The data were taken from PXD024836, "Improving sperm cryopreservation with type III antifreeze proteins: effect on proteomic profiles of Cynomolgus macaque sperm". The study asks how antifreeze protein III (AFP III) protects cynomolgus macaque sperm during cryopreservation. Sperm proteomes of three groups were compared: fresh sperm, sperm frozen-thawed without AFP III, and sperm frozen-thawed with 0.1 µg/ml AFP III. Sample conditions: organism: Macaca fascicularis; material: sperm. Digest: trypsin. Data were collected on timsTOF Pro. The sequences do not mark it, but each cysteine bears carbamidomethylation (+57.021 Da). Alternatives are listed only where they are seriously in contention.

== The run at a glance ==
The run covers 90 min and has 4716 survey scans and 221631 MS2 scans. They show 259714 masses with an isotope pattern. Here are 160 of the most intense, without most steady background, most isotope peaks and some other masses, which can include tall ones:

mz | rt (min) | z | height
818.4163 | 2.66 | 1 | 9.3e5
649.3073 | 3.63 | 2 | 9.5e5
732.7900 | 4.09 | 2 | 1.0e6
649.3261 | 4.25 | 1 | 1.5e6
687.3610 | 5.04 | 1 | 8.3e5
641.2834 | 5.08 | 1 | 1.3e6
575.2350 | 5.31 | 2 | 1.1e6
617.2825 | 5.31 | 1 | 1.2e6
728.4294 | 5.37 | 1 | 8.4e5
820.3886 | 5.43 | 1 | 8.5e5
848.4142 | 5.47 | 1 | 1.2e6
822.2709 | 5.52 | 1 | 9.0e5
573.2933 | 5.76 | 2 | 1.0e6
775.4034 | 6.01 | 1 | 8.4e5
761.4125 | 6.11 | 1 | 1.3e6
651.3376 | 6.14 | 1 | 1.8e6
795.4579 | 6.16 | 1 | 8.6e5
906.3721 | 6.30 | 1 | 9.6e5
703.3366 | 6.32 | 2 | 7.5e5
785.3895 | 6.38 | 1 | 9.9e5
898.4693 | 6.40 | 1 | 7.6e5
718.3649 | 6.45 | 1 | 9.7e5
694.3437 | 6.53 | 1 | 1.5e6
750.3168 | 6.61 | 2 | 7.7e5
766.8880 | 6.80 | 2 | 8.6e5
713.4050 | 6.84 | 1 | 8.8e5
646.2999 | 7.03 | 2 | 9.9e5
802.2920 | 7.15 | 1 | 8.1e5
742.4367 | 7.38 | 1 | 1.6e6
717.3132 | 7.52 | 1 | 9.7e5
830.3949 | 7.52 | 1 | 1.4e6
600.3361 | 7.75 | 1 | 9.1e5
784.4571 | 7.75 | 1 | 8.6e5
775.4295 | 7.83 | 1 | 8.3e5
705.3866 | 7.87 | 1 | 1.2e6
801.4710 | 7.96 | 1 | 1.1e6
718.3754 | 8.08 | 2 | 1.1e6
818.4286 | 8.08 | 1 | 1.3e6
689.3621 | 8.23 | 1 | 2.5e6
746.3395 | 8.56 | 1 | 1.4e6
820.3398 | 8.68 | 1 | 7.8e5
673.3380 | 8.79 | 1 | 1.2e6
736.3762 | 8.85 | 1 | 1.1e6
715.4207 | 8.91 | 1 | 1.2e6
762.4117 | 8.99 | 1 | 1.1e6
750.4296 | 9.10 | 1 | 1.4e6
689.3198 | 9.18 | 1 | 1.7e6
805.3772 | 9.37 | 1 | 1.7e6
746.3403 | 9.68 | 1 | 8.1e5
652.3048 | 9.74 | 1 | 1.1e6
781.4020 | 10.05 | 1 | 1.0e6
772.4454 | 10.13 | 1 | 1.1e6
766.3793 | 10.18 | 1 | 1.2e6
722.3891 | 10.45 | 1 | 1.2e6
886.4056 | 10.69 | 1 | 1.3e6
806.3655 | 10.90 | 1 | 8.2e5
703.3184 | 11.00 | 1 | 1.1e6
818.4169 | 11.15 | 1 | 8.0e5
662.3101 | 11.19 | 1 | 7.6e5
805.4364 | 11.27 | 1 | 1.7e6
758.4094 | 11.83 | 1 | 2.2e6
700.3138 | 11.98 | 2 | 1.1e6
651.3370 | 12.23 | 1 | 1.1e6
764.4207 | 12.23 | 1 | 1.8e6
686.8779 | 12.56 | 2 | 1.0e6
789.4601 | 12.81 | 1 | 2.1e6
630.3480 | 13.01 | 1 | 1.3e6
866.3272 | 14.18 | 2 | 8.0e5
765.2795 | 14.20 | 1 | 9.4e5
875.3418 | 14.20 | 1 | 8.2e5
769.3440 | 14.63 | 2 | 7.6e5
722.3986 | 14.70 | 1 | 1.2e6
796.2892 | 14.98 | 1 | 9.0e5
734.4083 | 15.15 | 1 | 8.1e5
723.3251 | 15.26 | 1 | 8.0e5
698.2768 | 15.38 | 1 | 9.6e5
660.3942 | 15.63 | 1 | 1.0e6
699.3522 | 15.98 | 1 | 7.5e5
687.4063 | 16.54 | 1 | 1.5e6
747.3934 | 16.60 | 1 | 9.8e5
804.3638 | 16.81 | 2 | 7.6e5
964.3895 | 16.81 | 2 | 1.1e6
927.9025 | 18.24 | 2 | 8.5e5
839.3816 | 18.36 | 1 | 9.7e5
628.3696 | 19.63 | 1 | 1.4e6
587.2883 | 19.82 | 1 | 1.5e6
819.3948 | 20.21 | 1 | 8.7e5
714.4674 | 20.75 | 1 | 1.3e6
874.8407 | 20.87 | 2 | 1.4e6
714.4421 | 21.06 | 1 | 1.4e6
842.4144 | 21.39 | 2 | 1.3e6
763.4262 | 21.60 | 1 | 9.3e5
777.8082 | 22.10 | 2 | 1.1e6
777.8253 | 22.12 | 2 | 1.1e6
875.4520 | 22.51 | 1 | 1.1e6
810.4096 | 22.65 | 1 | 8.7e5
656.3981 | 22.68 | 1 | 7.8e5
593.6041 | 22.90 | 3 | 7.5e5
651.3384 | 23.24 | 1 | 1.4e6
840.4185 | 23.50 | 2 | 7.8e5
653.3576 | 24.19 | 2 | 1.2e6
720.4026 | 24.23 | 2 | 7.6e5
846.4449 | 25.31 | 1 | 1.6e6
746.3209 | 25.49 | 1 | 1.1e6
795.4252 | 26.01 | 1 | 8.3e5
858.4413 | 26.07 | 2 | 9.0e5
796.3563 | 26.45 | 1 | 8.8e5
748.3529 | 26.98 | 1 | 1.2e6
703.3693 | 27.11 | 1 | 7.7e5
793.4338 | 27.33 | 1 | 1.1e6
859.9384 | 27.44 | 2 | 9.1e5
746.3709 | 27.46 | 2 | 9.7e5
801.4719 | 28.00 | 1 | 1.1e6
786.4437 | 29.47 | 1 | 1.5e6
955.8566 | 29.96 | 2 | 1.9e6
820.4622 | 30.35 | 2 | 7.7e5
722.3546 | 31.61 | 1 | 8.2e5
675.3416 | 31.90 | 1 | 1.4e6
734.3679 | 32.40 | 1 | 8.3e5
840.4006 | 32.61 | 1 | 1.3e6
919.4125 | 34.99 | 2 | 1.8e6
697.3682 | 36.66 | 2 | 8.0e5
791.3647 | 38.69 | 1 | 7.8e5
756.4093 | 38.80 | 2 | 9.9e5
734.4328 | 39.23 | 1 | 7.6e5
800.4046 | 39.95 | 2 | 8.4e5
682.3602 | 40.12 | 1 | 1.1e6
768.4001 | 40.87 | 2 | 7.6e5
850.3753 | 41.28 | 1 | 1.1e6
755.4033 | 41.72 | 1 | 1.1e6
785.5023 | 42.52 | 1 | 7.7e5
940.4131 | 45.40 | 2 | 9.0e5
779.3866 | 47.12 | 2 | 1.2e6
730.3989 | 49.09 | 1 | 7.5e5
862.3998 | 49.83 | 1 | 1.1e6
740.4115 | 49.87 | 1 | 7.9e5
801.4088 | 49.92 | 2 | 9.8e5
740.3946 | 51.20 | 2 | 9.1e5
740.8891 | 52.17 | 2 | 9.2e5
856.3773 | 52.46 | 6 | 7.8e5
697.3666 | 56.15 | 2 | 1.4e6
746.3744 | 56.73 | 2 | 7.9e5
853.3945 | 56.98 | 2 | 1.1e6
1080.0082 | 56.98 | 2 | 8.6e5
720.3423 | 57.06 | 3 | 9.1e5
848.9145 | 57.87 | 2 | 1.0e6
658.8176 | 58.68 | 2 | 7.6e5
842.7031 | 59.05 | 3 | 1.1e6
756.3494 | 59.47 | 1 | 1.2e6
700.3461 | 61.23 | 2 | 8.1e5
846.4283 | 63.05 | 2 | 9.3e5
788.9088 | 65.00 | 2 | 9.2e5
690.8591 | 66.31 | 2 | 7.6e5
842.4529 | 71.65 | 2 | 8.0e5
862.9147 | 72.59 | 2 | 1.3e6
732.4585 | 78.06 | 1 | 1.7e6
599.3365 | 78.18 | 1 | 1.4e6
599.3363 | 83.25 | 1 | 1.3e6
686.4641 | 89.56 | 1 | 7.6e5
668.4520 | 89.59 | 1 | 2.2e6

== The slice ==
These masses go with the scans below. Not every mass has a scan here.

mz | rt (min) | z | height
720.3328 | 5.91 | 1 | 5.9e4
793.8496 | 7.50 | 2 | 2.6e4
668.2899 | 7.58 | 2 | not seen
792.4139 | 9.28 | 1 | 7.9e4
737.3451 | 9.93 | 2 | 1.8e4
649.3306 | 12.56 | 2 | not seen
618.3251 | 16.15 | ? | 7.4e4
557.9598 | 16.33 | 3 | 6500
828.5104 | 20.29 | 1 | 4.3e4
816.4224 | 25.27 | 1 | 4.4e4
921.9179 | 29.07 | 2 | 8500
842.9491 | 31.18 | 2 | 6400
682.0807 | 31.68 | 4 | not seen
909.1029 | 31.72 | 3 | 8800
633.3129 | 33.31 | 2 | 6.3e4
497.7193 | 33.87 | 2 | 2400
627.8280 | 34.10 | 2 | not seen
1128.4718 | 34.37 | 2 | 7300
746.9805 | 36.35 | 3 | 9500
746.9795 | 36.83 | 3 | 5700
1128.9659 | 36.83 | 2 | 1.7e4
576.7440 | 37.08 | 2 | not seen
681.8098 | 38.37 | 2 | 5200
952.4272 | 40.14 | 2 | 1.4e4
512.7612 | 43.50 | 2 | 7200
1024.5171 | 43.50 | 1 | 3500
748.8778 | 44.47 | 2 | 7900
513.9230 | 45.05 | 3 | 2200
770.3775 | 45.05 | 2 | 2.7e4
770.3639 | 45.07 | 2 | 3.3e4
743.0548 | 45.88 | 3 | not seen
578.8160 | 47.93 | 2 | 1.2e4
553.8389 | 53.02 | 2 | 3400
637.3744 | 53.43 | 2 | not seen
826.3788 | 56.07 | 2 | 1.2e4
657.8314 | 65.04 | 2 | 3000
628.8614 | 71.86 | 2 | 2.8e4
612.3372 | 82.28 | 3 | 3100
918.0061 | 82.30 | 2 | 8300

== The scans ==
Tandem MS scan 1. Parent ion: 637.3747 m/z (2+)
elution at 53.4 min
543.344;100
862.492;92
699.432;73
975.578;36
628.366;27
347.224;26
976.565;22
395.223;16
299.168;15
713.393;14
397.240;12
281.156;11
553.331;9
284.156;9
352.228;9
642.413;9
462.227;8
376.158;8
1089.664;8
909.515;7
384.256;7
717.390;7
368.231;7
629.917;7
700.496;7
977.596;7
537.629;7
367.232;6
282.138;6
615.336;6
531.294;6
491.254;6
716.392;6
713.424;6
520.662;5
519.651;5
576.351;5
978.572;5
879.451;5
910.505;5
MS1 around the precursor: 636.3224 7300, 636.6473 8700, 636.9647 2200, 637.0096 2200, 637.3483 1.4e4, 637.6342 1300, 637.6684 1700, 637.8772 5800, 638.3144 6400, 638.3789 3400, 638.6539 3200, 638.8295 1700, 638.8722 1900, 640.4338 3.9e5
Proposed peptides:
1. QGLLYGVPVSLK | 0.99
Peak identities:
mz,ion
281.156,b3-H2O
284.156,int PVS
299.168,b3
347.224,y3
395.223,b4-NH3
397.240,int PVSL
543.344,y5
628.366,precursor-H2O^2
642.413,y6
699.432,y7
713.393,b7-H2O
862.492,y8
909.515,b9-H2O
975.578,y9

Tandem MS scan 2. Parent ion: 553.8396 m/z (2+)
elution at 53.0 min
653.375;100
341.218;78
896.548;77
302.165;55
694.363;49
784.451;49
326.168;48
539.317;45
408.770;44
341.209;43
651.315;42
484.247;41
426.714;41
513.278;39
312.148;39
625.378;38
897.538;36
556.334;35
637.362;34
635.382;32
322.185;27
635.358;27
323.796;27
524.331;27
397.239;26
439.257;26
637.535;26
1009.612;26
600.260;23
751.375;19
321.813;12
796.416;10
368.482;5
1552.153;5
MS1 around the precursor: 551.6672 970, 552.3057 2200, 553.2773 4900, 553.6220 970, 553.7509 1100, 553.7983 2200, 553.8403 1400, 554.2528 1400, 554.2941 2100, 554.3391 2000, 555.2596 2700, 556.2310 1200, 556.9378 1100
Proposed peptides:
1. PLIDLTIPPK | 0.98
Peak identities:
mz,ion
341.218,y3
439.257,b4
635.382,b6-H2O
653.375,b6
896.548,y8
1009.612,y9

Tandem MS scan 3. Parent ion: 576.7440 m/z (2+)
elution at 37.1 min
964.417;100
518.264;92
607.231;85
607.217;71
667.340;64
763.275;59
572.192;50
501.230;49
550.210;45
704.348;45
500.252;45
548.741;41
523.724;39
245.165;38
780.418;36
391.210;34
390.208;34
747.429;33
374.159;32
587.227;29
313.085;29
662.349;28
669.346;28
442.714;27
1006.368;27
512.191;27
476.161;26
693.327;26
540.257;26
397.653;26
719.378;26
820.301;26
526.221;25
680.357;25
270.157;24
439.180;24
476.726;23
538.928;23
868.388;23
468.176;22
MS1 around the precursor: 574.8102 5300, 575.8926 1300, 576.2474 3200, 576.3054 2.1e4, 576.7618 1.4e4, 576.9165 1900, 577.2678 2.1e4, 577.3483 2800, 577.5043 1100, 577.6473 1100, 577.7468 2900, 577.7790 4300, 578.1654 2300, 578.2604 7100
Proposed peptides:
1. GMN(-nh3)YWQGWK | 0.70
Peak identities:
mz,ion
390.208,y3
500.252,y4-H2O
518.264,y4
704.348,y5
763.275,b6
820.301,b7
964.417,y7
1006.368,b8

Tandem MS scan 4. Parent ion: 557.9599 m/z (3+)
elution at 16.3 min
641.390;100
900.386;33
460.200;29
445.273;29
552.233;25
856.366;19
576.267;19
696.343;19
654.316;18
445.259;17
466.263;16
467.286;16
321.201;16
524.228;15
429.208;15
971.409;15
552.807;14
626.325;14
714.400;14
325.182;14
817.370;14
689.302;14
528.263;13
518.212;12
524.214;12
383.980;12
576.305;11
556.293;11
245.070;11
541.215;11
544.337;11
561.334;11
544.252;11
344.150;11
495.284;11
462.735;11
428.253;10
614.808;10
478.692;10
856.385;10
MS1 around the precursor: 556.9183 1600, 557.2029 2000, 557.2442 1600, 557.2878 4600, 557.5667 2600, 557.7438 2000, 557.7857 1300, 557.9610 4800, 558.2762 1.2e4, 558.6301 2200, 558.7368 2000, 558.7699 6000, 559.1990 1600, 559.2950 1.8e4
Proposed peptides:
1. DEVAHHQTIPVQIGK | 0.99
Peak identities:
mz,ion
245.070,b2
321.201,y6^2
325.182,int PVQ
344.150,b3
428.253,y4-NH3
445.273,y4
495.284,int PVQIG
544.337,y5
552.233,b5
641.390,y6
689.302,b6
714.400,y13^2
817.370,b7
900.386,b8-H2O

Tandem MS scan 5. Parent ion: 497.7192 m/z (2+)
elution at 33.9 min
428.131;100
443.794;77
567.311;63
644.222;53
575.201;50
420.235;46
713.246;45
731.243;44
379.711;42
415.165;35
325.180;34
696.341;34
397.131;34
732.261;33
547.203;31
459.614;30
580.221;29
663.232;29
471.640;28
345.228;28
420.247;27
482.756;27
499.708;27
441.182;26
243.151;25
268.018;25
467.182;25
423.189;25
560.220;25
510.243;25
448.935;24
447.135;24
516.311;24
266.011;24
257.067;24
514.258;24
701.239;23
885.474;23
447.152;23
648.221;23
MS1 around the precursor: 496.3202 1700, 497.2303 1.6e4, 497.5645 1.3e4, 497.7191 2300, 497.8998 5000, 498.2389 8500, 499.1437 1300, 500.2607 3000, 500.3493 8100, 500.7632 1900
Proposed peptides: no reliable match

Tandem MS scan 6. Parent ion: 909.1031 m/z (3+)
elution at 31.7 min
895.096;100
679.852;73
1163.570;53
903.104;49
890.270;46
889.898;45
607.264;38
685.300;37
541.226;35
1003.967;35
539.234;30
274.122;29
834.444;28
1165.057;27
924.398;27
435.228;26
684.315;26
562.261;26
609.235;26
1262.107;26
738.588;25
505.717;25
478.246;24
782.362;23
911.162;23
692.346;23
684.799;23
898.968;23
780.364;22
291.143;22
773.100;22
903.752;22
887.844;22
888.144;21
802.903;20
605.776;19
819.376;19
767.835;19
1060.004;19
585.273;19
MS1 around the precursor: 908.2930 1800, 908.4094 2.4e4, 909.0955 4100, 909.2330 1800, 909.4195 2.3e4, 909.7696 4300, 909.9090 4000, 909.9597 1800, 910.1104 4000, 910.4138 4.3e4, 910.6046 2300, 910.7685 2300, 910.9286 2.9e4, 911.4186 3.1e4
Proposed peptides:
1. LCQHFEAVHSGTPVTNNLLEKCK(carb) | 0.20
2. LCQHFEAVHSGTPVTNNLLEK(carb)CK | 0.15
The fragments leave the site open.
Peak identities (best match):
mz,ion
274.122,b2
478.246,y3
539.234,b4
679.852,y11^2
684.315,b12^2
782.362,b14^2
889.898,b16^2
903.104,precursor-H2O^3
1060.004,b19^2

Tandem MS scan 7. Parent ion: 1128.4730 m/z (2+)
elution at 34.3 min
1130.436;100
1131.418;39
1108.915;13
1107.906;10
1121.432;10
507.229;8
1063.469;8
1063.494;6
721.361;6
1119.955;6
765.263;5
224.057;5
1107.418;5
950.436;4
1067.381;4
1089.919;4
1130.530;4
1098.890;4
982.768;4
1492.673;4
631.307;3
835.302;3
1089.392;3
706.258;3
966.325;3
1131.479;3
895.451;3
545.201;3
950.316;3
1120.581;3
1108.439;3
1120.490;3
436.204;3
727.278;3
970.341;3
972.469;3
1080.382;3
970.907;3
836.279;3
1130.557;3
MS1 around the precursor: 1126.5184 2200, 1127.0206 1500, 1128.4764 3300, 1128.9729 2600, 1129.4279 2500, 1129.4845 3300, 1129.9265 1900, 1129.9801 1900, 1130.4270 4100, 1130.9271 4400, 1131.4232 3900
Proposed peptides:
1. EGICGSCAMNINGGNTLACTR | 0.90
Peak identities:
mz,ion
436.204,y3
507.229,y4
721.361,y6
835.302,b8
966.325,b9
1063.494,y10
1080.382,b10
1119.955,precursor-NH3^2
1492.673,y14

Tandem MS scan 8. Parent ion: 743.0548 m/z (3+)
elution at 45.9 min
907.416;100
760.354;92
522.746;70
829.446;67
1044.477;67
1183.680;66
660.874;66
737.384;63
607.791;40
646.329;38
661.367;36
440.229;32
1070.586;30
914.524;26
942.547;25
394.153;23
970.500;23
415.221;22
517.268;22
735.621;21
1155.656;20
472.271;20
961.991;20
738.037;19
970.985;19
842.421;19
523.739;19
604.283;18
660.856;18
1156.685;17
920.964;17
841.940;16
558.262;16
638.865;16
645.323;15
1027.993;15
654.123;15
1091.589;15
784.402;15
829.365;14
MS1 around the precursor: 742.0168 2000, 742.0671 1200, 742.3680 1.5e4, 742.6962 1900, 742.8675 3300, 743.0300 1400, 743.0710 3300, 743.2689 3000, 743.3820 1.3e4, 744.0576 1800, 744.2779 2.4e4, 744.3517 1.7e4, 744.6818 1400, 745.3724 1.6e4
Proposed peptides:
1. LADRPYIIAGLHFDQEVNR | 0.99
Peak identities:
mz,ion
415.221,b7^2
517.268,y4
522.746,y8^2
607.791,y10^2
645.323,y5
660.874,b12^2
737.384,precursor-NH3^3
760.354,y6
829.446,b7
907.416,y7
942.547,b8
1044.477,y8
1070.586,b10
1183.680,b11

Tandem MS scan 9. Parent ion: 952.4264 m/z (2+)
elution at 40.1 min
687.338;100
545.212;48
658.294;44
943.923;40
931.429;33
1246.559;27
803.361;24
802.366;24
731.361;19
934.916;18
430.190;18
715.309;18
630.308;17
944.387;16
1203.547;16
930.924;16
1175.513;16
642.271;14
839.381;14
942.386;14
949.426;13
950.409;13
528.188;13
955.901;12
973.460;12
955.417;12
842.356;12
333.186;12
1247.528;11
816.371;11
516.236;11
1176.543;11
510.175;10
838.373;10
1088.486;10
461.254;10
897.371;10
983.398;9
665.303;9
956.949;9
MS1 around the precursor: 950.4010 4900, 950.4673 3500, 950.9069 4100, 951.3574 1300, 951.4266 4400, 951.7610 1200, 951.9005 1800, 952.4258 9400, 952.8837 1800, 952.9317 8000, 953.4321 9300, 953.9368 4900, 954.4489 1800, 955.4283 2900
Proposed peptides:
1. DLNSDIGTDK(carb)DPEQWK | 0.90
Peak identities:
mz,ion
333.186,y2
430.190,b4
461.254,y3
528.188,b5-NH3
545.212,b5
658.294,b6
687.338,y5
715.309,b7
802.366,y6
816.371,b8
838.373,y14^2
943.923,precursor-NH3^2
973.460,y7
1088.486,y8
1246.559,y10

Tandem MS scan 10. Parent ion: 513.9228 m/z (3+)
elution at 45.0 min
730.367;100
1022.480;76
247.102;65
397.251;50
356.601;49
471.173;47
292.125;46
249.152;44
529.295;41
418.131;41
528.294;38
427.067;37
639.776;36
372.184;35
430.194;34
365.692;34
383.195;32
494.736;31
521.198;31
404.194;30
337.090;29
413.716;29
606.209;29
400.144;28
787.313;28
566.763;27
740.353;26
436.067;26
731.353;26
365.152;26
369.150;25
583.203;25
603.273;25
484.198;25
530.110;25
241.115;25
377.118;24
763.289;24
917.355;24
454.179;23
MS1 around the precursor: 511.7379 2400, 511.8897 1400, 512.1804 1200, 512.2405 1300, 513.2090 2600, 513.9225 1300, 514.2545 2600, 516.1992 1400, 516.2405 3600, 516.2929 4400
Proposed peptides:
1. LLYQYEAMMHLK | 0.90
Peak identities:
mz,ion
365.692,y6^2
397.251,y3
400.144,int MMH
528.294,y4
566.763,y9-H2O^2
730.367,y6
1022.480,y8

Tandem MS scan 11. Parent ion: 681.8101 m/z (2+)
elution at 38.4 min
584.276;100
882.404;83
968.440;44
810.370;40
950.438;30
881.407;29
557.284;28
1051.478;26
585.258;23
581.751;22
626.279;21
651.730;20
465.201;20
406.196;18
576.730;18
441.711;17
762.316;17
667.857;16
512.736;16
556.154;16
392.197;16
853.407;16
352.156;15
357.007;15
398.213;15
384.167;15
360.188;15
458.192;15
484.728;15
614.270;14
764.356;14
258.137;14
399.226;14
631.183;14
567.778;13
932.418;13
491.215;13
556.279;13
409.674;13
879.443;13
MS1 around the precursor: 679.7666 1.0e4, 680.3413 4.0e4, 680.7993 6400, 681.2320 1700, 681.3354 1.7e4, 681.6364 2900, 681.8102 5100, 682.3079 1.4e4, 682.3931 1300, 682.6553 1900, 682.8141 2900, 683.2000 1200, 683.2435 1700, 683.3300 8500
Proposed peptides:
1. FHLGEPEASTQF | 0.60
Peak identities:
mz,ion
398.213,b3
465.201,y4-NH3
484.728,b9^2
556.279,a5
584.276,b5
614.270,int PEASTQ
762.316,y7-NH3
810.370,b7
853.407,a8
881.407,b8
950.438,b9-H2O
968.440,b9
1051.478,b10-H2O

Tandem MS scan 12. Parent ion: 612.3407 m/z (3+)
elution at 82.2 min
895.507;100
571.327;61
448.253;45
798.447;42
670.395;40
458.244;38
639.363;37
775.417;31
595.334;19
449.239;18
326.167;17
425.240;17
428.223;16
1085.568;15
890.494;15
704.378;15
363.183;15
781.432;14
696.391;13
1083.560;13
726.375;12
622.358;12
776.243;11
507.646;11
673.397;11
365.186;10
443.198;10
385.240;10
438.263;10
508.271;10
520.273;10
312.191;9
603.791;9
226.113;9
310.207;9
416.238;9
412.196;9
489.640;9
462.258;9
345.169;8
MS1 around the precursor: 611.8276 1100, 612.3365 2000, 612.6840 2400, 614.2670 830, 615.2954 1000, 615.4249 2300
Proposed peptides:
1. TLDPLVIGMPQVLWPR | 0.90
Peak identities:
mz,ion
226.113,int PQ
310.207,int PLV
326.167,int LDP
438.263,int PQVL
448.253,y7^2
458.244,y3
571.327,y4
639.363,b6
670.395,y5
696.391,y12-NH3^2
781.432,y6-NH3
798.447,y6
895.507,y7
1083.560,y9

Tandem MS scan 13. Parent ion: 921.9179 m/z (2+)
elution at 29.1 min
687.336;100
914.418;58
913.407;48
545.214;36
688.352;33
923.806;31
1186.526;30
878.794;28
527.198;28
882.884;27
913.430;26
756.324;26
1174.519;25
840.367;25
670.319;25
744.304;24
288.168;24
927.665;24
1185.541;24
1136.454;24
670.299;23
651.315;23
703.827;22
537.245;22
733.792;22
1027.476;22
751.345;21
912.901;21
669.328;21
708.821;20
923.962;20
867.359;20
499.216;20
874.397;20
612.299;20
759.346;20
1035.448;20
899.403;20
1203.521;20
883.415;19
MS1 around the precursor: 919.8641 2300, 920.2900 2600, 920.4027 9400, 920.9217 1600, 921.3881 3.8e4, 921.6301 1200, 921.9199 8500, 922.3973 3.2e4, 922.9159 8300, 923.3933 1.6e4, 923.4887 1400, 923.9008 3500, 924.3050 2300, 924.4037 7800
Proposed peptides:
1. DLNSDIGTDKDPE(-h2o)QWK | 0.15
2. DLNSDIGTD(-h2o)KDPEQWK | 0.10
3. DLNSDIGTDKD(-h2o)PEQWK | 0.10
The fragments leave the site open.
Peak identities (best match):
mz,ion
545.214,b5
651.315,y5-H2O
669.328,y5
913.407,precursor-NH3^2
1027.476,y8
1174.519,b11
1185.541,y10

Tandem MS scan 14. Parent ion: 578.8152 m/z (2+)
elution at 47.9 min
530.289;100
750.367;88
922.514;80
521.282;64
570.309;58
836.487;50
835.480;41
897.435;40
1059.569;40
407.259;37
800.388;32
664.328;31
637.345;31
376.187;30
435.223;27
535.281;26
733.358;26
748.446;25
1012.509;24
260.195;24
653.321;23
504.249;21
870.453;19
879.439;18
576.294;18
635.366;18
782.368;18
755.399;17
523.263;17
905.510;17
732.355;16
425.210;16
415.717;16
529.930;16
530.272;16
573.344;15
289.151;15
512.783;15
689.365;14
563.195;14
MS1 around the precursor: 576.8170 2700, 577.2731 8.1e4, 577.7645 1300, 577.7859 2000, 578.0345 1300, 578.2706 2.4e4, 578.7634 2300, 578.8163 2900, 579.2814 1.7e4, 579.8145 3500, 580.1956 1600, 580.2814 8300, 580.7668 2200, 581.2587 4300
Proposed peptides:
1. PHSSLLDFLK | 0.99
Peak identities:
mz,ion
260.195,y2
407.259,y3
425.210,int HSSL
504.249,b5-H2O
521.282,y9-H2O^2
530.289,y9^2
570.309,precursor-NH3^2
635.366,y5
732.355,b7-H2O
748.446,y6
750.367,b7
835.480,y7
897.435,b8
922.514,y8
1059.569,y9

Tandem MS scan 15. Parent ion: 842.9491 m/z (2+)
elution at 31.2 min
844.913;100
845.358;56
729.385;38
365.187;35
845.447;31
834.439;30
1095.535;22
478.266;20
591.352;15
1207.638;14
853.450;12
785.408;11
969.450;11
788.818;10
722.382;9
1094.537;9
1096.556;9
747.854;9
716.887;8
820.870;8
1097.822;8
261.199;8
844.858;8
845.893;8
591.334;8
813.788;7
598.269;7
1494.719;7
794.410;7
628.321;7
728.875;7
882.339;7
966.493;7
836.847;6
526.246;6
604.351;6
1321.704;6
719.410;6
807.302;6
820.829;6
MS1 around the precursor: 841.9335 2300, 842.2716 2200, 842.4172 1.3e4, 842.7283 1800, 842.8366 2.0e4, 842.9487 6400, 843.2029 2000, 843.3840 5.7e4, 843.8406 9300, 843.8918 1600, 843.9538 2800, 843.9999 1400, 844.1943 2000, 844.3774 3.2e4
Proposed peptides:
1. VQHLLQNTFTQISR | 0.90
Peak identities:
mz,ion
365.187,b3
478.266,b4
591.352,b5
719.410,b6
729.385,y12^2
834.439,precursor-NH3^2
966.493,y8
1094.537,y9
1207.638,y10

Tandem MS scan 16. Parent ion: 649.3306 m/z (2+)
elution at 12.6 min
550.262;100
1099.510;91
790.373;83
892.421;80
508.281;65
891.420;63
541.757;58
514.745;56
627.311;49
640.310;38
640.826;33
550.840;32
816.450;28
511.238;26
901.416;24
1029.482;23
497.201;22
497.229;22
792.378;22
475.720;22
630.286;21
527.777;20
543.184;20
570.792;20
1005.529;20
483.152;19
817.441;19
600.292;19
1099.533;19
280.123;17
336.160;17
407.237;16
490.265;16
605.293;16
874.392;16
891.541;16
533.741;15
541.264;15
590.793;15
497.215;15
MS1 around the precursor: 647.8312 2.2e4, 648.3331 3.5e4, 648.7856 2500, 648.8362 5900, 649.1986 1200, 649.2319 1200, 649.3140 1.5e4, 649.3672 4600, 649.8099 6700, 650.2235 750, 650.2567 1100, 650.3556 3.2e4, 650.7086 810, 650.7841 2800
Proposed peptides:
1. VVAHTYLDSHR | 0.99
Peak identities:
mz,ion
407.237,b4
490.265,b5-H2O
497.201,y4-NH3
508.281,b5
514.745,y8^2
541.264,y9-H2O^2
541.757,y9-NH3^2
550.262,y9^2
590.793,y10-H2O^2
627.311,y5
640.826,precursor-NH3^2
790.373,y6
874.392,y7-NH3
891.420,y7
1099.533,y9

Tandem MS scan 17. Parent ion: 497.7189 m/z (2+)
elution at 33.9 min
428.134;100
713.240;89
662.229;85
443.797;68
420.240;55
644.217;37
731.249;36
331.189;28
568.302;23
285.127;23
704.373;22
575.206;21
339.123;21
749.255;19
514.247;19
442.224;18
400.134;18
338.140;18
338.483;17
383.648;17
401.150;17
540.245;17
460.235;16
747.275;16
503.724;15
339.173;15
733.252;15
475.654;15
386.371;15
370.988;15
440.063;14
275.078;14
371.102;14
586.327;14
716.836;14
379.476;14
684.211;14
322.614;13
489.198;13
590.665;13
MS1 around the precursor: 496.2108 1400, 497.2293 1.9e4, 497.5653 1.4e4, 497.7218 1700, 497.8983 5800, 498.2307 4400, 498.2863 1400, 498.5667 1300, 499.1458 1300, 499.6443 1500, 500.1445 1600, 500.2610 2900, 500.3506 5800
Proposed peptides: unidentified

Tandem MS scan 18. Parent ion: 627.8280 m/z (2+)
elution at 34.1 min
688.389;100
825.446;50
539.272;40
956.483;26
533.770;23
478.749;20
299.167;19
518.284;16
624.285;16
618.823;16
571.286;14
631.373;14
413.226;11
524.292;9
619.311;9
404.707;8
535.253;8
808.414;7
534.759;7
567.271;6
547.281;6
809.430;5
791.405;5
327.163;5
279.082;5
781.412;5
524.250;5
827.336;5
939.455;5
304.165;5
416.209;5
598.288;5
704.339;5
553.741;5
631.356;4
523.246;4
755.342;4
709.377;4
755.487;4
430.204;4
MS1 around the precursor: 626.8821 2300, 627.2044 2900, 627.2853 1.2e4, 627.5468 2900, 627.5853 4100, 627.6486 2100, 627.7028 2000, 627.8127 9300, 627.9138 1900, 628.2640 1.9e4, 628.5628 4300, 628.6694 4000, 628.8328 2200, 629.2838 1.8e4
Proposed peptides:
1. LGQMHGLLTER | 0.99
Peak identities:
mz,ion
299.167,b3
404.707,y7-NH3^2
413.226,y7^2
430.204,b4
478.749,y8^2
518.284,y4
533.770,y9-H2O^2
539.272,a5
567.271,b5
571.286,y10^2
618.823,precursor-H2O^2
619.311,precursor-NH3^2
624.285,b6
631.373,y5
688.389,y6
808.414,y7-NH3
825.446,y7
939.455,y8-NH3
956.483,y8

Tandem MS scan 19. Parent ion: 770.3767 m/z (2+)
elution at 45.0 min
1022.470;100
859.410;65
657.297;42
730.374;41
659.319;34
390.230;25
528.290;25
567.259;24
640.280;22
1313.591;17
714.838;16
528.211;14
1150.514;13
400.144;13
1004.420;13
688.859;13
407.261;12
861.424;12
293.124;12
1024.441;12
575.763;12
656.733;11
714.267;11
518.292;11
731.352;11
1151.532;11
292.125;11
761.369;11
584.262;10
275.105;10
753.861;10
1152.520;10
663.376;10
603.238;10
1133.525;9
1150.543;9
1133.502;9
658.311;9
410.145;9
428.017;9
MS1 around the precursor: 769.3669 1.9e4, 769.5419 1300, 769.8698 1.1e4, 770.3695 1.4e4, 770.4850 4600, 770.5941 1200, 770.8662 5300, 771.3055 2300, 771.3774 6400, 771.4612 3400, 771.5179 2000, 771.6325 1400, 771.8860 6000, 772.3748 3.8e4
The same neutral mass as scan 10, at another charge and at about the same time. Shared peaks include scan 10's y4, y6 and y8.
Proposed peptides:
1. LLYQYEAMMHLK | 0.99
Peak identities:
mz,ion
292.125,int YQ
390.230,b3
400.144,int MMH
518.292,b4
528.290,y4
567.259,y9-NH3^2
575.763,y9^2
657.297,y10^2
730.374,y6
761.369,precursor-H2O^2
859.410,y7
1022.470,y8
1133.502,y9-NH3
1150.543,y9
1313.591,y10

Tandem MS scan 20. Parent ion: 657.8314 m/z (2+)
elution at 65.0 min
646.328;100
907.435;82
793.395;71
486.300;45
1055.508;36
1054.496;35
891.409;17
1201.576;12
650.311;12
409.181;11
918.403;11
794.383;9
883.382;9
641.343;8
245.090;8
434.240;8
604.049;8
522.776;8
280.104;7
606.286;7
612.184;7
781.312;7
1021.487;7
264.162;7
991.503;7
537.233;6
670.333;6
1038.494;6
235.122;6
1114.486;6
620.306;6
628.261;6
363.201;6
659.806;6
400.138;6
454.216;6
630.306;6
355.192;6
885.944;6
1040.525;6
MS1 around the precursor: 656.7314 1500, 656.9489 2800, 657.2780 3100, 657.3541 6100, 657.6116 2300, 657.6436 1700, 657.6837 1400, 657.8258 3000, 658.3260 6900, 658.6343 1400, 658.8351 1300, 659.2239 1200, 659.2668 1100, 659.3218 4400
Proposed peptides:
1. LFFNFCPTLR | 0.99
Peak identities:
mz,ion
409.181,int FFN
454.216,y7^2
486.300,y4
646.328,y5
793.395,y6
907.435,y7
1054.496,y8
1055.508,y8 M+1
1201.576,y9

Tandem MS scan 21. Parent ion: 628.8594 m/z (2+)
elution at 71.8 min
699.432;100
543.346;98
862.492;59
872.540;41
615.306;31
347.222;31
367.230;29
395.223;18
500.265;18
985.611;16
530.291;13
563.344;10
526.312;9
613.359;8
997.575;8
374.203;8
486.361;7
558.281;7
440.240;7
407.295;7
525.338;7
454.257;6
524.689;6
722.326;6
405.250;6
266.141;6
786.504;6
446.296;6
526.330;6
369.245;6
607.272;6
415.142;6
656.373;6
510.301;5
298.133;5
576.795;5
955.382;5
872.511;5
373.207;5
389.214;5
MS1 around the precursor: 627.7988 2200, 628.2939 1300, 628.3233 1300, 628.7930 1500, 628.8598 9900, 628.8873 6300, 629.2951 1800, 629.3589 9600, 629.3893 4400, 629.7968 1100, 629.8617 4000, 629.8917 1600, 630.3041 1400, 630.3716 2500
Relative to scan 1, the neutral mass is about 17.03 Da lighter. Recurring here: that scan's y3, y5, y7 and y8.
Proposed peptides:
1. (pyro)-QGLLYGVPVSLK | 0.99
Peak identities:
mz,ion
347.222,y3
367.230,a4
395.223,b4
446.296,y4
525.338,y5-H2O
526.312,y5-NH3
530.291,a5
543.346,y5
558.281,b5
615.306,b6
699.432,y7
862.492,y8
Likely interfering peptide: LGTLSALDILIK, charge 2, m/z 628.89; its peaks: y4 486.361, y8 872.540, y9 985.611, b10 997.575

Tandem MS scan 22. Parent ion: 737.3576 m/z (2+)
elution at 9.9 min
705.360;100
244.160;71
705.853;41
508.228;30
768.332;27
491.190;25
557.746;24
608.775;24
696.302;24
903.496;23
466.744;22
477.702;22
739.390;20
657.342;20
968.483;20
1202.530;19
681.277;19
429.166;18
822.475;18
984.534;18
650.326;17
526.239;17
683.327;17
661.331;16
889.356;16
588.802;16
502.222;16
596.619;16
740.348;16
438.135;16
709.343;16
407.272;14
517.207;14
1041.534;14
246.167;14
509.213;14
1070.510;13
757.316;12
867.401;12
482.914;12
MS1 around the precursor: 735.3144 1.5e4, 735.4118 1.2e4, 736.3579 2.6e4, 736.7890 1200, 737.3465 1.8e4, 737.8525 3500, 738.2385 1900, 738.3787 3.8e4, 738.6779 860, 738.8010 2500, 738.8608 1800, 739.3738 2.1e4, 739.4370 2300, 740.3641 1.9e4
Proposed peptides: not identified

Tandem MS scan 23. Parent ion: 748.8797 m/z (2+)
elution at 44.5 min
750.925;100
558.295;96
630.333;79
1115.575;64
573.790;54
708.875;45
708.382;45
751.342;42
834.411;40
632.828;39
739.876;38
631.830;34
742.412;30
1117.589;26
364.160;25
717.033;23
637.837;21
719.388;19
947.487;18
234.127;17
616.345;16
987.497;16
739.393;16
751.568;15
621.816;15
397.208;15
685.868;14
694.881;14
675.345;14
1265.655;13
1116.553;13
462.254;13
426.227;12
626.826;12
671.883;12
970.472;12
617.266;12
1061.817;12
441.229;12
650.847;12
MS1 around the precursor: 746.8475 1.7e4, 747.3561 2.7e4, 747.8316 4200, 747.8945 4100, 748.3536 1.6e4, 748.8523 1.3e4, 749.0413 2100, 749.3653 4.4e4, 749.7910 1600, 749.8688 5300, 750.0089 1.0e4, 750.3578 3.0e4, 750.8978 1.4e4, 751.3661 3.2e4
Proposed peptides:
1. FSFPAIDKETVDK | 0.99
Peak identities:
mz,ion
364.160,b3-H2O
397.208,int PAID
462.254,y4
558.295,y10^2
631.830,y11^2
675.345,y12^2
719.388,y6
739.876,precursor-H2O^2
834.411,y7
947.487,y8
1115.575,y10

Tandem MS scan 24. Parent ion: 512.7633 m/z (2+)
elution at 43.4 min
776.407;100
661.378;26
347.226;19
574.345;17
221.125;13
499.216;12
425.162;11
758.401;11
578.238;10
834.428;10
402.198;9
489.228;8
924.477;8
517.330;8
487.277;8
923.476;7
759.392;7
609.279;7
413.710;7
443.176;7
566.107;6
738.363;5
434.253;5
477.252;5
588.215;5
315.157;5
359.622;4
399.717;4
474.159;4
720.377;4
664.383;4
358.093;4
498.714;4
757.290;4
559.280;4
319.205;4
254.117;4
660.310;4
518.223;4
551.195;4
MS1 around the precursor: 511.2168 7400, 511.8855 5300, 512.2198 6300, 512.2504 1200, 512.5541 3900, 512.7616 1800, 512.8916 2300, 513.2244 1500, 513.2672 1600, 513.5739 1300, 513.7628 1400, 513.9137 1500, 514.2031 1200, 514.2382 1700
Proposed peptides:
1. TFDSGGISIK | 0.99
Peak identities:
mz,ion
221.125,a2
347.226,y3
517.330,y5
574.345,y6
661.378,y7
758.401,y8-H2O
776.407,y8
923.476,y9
924.477,y9 M+1

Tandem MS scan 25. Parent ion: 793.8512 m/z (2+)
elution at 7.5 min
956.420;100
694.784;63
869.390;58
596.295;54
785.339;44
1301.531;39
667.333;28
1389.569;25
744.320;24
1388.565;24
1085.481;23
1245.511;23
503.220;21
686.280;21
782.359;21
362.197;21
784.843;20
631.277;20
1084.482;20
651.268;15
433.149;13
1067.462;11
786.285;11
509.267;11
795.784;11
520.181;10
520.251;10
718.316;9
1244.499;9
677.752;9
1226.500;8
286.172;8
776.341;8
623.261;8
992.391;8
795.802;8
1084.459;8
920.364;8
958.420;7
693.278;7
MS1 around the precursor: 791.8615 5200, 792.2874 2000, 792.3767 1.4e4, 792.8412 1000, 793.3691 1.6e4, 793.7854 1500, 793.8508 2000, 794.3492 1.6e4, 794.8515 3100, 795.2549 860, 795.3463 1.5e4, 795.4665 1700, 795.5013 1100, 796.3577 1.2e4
Proposed peptides:
1. VVSGCQSSDASFQSK | 0.99
Peak identities:
mz,ion
286.172,b3
362.197,y3
503.220,b5
509.267,y4
596.295,y5
631.277,b6
651.268,y12^2
667.333,y6
686.280,y13-NH3^2
694.784,y13^2
718.316,b7
744.320,y14^2
782.359,y7
784.843,precursor-H2O^2
785.339,precursor-NH3^2
869.390,y8
920.364,b9
956.420,y9
1067.462,y10-NH3
1084.482,y10
1085.481,y10 M+1
1226.500,y11-H2O
1244.499,y11
1301.531,y12
1388.565,y13
1389.569,y13 M+1

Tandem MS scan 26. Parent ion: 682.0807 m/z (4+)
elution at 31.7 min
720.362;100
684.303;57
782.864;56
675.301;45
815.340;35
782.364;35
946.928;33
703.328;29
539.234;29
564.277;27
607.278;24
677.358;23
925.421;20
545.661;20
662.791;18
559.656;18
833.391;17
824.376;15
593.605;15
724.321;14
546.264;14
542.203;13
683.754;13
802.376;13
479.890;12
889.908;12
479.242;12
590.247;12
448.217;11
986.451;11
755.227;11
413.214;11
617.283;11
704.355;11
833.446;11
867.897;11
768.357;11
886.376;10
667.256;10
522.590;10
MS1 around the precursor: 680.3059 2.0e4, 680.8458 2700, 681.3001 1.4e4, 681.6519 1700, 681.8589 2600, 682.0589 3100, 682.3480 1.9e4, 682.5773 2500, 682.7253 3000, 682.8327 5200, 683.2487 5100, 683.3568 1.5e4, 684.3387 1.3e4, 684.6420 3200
Proposed peptides:
1. LCQHFEAVHSGTPVTNNLLEK(carb)CK | 0.35
2. LCQHFEAVHSGTPVTNNLLEKCK(carb) | 0.05
The fragments leave the site open.
Peak identities (best match):
mz,ion
539.234,b4
593.605,b16^3
607.278,y4
675.301,b12-H2O^2
684.303,b12^2
720.362,y5
724.321,b13-NH3^2
782.364,b14^2
782.864,b14^2 M+1
815.340,b6
824.376,b15-NH3^2
833.446,y6
886.376,b7
889.908,b16^2
946.928,b17^2

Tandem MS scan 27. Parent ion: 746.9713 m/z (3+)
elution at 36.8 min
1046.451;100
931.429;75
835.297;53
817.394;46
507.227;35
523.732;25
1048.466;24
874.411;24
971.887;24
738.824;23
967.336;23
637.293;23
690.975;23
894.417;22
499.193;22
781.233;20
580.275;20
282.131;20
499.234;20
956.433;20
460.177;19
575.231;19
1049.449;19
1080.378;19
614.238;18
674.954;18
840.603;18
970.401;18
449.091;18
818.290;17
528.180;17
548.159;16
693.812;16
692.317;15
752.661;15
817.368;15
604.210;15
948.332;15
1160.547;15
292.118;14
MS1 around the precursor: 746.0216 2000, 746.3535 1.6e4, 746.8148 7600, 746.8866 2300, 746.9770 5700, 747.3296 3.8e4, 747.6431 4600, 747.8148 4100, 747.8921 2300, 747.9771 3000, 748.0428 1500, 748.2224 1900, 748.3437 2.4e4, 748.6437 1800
Proposed peptides:
1. EGICGSCAMNIN(-nh3)GGNTLACTR | 0.25
2. EGICGSCAMNINGGN(-nh3)TLACTR | 0.10
The fragments leave the site open.
Peak identities (best match):
mz,ion
460.177,b4
499.193,b5-H2O
507.227,y4
523.732,y10^2
580.275,y11^2
637.293,y12^2
693.812,y13-H2O^2
817.394,y7-H2O
835.297,b8
874.411,y8-H2O
931.429,y9-H2O
948.332,b9-H2O
1046.451,y10
1080.378,b10

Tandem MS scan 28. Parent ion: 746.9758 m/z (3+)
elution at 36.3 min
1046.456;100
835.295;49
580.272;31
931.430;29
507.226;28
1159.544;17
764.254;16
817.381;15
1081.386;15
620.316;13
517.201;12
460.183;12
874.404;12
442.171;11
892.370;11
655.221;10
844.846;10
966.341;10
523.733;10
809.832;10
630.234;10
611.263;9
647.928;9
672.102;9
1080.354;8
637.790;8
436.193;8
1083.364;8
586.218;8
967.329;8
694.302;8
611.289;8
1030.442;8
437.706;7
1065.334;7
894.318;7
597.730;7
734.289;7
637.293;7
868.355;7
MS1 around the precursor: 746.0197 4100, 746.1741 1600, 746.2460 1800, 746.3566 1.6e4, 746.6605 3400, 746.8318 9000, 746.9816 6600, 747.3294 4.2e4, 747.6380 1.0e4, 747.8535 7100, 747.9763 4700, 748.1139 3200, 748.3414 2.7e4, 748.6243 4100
Proposed peptides:
1. EGICGSCAMNIN(-nh3)GGNTLACTR | 0.30
2. EGICGSCAMNINGGN(-nh3)TLACTR | 0.10
The fragments leave the site open.
Peak identities (best match):
mz,ion
436.193,y3
437.706,y8-H2O^2
442.171,b4-H2O
460.183,b4
507.226,y4
517.201,b5
523.733,y10^2
580.272,y11^2
586.218,b6-H2O
620.316,y5
637.293,y12^2
637.790,y12^2 M+1
694.302,y13-NH3^2
764.254,b7
809.832,y15-NH3^2
817.381,y7-H2O
835.295,b8
874.404,y8-H2O
931.430,y9-H2O
966.341,b9
1046.456,y10
1159.544,y11

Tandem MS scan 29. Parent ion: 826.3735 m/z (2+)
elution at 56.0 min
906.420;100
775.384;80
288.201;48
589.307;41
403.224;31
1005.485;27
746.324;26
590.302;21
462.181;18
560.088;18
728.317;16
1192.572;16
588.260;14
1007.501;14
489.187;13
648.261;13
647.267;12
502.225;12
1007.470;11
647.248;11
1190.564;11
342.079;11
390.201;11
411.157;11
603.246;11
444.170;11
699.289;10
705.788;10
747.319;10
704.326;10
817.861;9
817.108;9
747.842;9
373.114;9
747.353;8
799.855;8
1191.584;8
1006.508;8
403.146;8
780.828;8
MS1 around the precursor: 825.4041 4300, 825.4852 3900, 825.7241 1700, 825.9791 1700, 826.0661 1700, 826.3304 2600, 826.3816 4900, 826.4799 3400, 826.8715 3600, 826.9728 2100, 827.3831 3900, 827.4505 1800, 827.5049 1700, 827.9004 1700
Proposed peptides:
1. SASTDGQVMWWDIR | 0.99
Peak identities:
mz,ion
288.201,y2
403.224,y3
444.170,b5-H2O
462.181,b5
589.307,y4
647.267,b7
728.317,b8-H2O
746.324,b8
747.353,y12^2
775.384,y5
817.861,precursor-NH3^2
906.420,y6
1005.485,y7
1190.564,y9

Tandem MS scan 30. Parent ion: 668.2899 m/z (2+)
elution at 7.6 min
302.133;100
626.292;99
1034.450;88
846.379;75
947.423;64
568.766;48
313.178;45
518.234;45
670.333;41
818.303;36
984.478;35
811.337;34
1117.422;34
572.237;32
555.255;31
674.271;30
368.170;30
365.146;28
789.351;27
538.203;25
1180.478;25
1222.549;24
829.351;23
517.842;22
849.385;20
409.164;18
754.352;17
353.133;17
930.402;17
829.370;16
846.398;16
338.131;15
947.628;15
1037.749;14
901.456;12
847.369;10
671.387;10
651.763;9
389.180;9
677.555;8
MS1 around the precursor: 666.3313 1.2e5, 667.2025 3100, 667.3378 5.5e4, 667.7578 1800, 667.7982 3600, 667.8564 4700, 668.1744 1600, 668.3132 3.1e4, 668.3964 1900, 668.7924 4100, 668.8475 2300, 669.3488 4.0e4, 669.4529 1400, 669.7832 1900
Proposed peptides:
1. SDVSTGYAQDHR | 0.99
Peak identities:
mz,ion
302.133,b3
409.164,int STGY
555.255,y4
572.237,b11-H2O^2
626.292,y5
789.351,y6
829.351,y7-NH3
846.379,y7
930.402,y8-NH3
947.423,y8
1034.450,y9

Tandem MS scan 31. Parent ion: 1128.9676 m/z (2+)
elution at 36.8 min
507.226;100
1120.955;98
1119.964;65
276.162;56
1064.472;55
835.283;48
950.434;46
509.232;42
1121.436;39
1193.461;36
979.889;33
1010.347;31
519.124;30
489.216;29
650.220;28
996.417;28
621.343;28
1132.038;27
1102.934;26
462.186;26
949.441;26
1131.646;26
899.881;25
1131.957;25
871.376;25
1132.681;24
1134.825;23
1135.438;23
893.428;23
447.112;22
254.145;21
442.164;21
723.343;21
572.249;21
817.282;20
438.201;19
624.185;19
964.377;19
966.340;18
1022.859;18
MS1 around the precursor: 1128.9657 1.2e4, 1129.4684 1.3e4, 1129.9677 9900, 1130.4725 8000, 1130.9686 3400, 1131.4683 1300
Proposed peptides:
1. EGICGSCAMNIN(deam)GGNTLACTR | 0.45
2. EGICGSCAMNINGGN(deam)TLACTR | 0.15
The fragments leave the site open.
Peak identities (best match):
mz,ion
276.162,y2
442.164,b4-H2O
489.216,y4-H2O
507.226,y4
817.282,b8-H2O
835.283,b8
949.441,y9
966.340,b9
1064.472,y10
1119.964,precursor-H2O^2
1193.461,b11

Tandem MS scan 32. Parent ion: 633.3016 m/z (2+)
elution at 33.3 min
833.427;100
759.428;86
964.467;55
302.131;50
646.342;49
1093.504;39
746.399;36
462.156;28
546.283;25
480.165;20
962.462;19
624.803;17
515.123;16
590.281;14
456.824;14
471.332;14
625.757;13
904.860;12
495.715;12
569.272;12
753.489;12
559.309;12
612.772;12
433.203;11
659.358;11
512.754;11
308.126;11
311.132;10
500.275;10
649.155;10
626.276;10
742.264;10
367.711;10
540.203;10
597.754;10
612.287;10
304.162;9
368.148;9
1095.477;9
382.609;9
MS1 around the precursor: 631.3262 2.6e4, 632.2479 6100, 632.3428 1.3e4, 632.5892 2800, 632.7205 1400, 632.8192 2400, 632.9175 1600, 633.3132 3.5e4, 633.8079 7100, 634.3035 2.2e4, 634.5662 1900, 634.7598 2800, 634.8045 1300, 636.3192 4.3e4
Proposed peptides:
1. TAEMSSILEER | 0.99
Peak identities:
mz,ion
302.131,b3
304.162,y2
433.203,y3
546.283,y4
659.358,y5
746.399,y6
833.427,y7
962.462,b9
964.467,y8
1093.504,y9

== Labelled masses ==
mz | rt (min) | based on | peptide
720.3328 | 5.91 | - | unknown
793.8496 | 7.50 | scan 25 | VVSGCQSSDASFQSK
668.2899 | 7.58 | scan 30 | SDVSTGYAQDHR
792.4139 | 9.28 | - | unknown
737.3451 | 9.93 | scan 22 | unknown
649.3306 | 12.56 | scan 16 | VVAHTYLDSHR
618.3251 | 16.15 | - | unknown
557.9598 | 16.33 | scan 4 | DEVAHHQTIPVQIGK
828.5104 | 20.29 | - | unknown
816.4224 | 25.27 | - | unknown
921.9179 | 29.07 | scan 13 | DLNSDIGTDKDPE(-h2o)QWK (only a guess)
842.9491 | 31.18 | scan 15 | VQHLLQNTFTQISR
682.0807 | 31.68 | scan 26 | LCQHFEAVHSGTPVTNNLLEK(carb)CK (only a guess)
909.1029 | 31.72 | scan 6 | LCQHFEAVHSGTPVTNNLLEKCK(carb) (only a guess)
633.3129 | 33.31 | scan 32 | TAEMSSILEER
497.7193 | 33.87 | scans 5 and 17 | unknown
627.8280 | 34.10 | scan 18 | LGQMHGLLTER
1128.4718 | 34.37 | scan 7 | EGICGSCAMNINGGNTLACTR
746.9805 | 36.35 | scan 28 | EGICGSCAMNIN(-nh3)GGNTLACTR (only a guess)
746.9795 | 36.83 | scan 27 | EGICGSCAMNIN(-nh3)GGNTLACTR (only a guess)
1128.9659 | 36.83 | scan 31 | EGICGSCAMNIN(deam)GGNTLACTR (only a guess)
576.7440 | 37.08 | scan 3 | GMN(-nh3)YWQGWK (uncertain)
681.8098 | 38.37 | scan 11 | FHLGEPEASTQF (uncertain)
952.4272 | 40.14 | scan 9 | DLNSDIGTDK(carb)DPEQWK
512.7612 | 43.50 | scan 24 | TFDSGGISIK
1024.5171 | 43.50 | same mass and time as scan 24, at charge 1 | TFDSGGISIK
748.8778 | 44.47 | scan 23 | FSFPAIDKETVDK
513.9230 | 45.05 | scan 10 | LLYQYEAMMHLK
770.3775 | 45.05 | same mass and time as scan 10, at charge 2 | LLYQYEAMMHLK
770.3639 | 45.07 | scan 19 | LLYQYEAMMHLK
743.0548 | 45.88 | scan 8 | LADRPYIIAGLHFDQEVNR
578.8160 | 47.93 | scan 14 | PHSSLLDFLK
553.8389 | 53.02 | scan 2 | PLIDLTIPPK
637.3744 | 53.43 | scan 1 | QGLLYGVPVSLK
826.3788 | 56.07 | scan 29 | SASTDGQVMWWDIR
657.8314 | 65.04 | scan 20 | LFFNFCPTLR
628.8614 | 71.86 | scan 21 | (pyro)-QGLLYGVPVSLK
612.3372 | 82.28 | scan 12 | TLDPLVIGMPQVLWPR
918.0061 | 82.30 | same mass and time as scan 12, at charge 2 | TLDPLVIGMPQVLWPR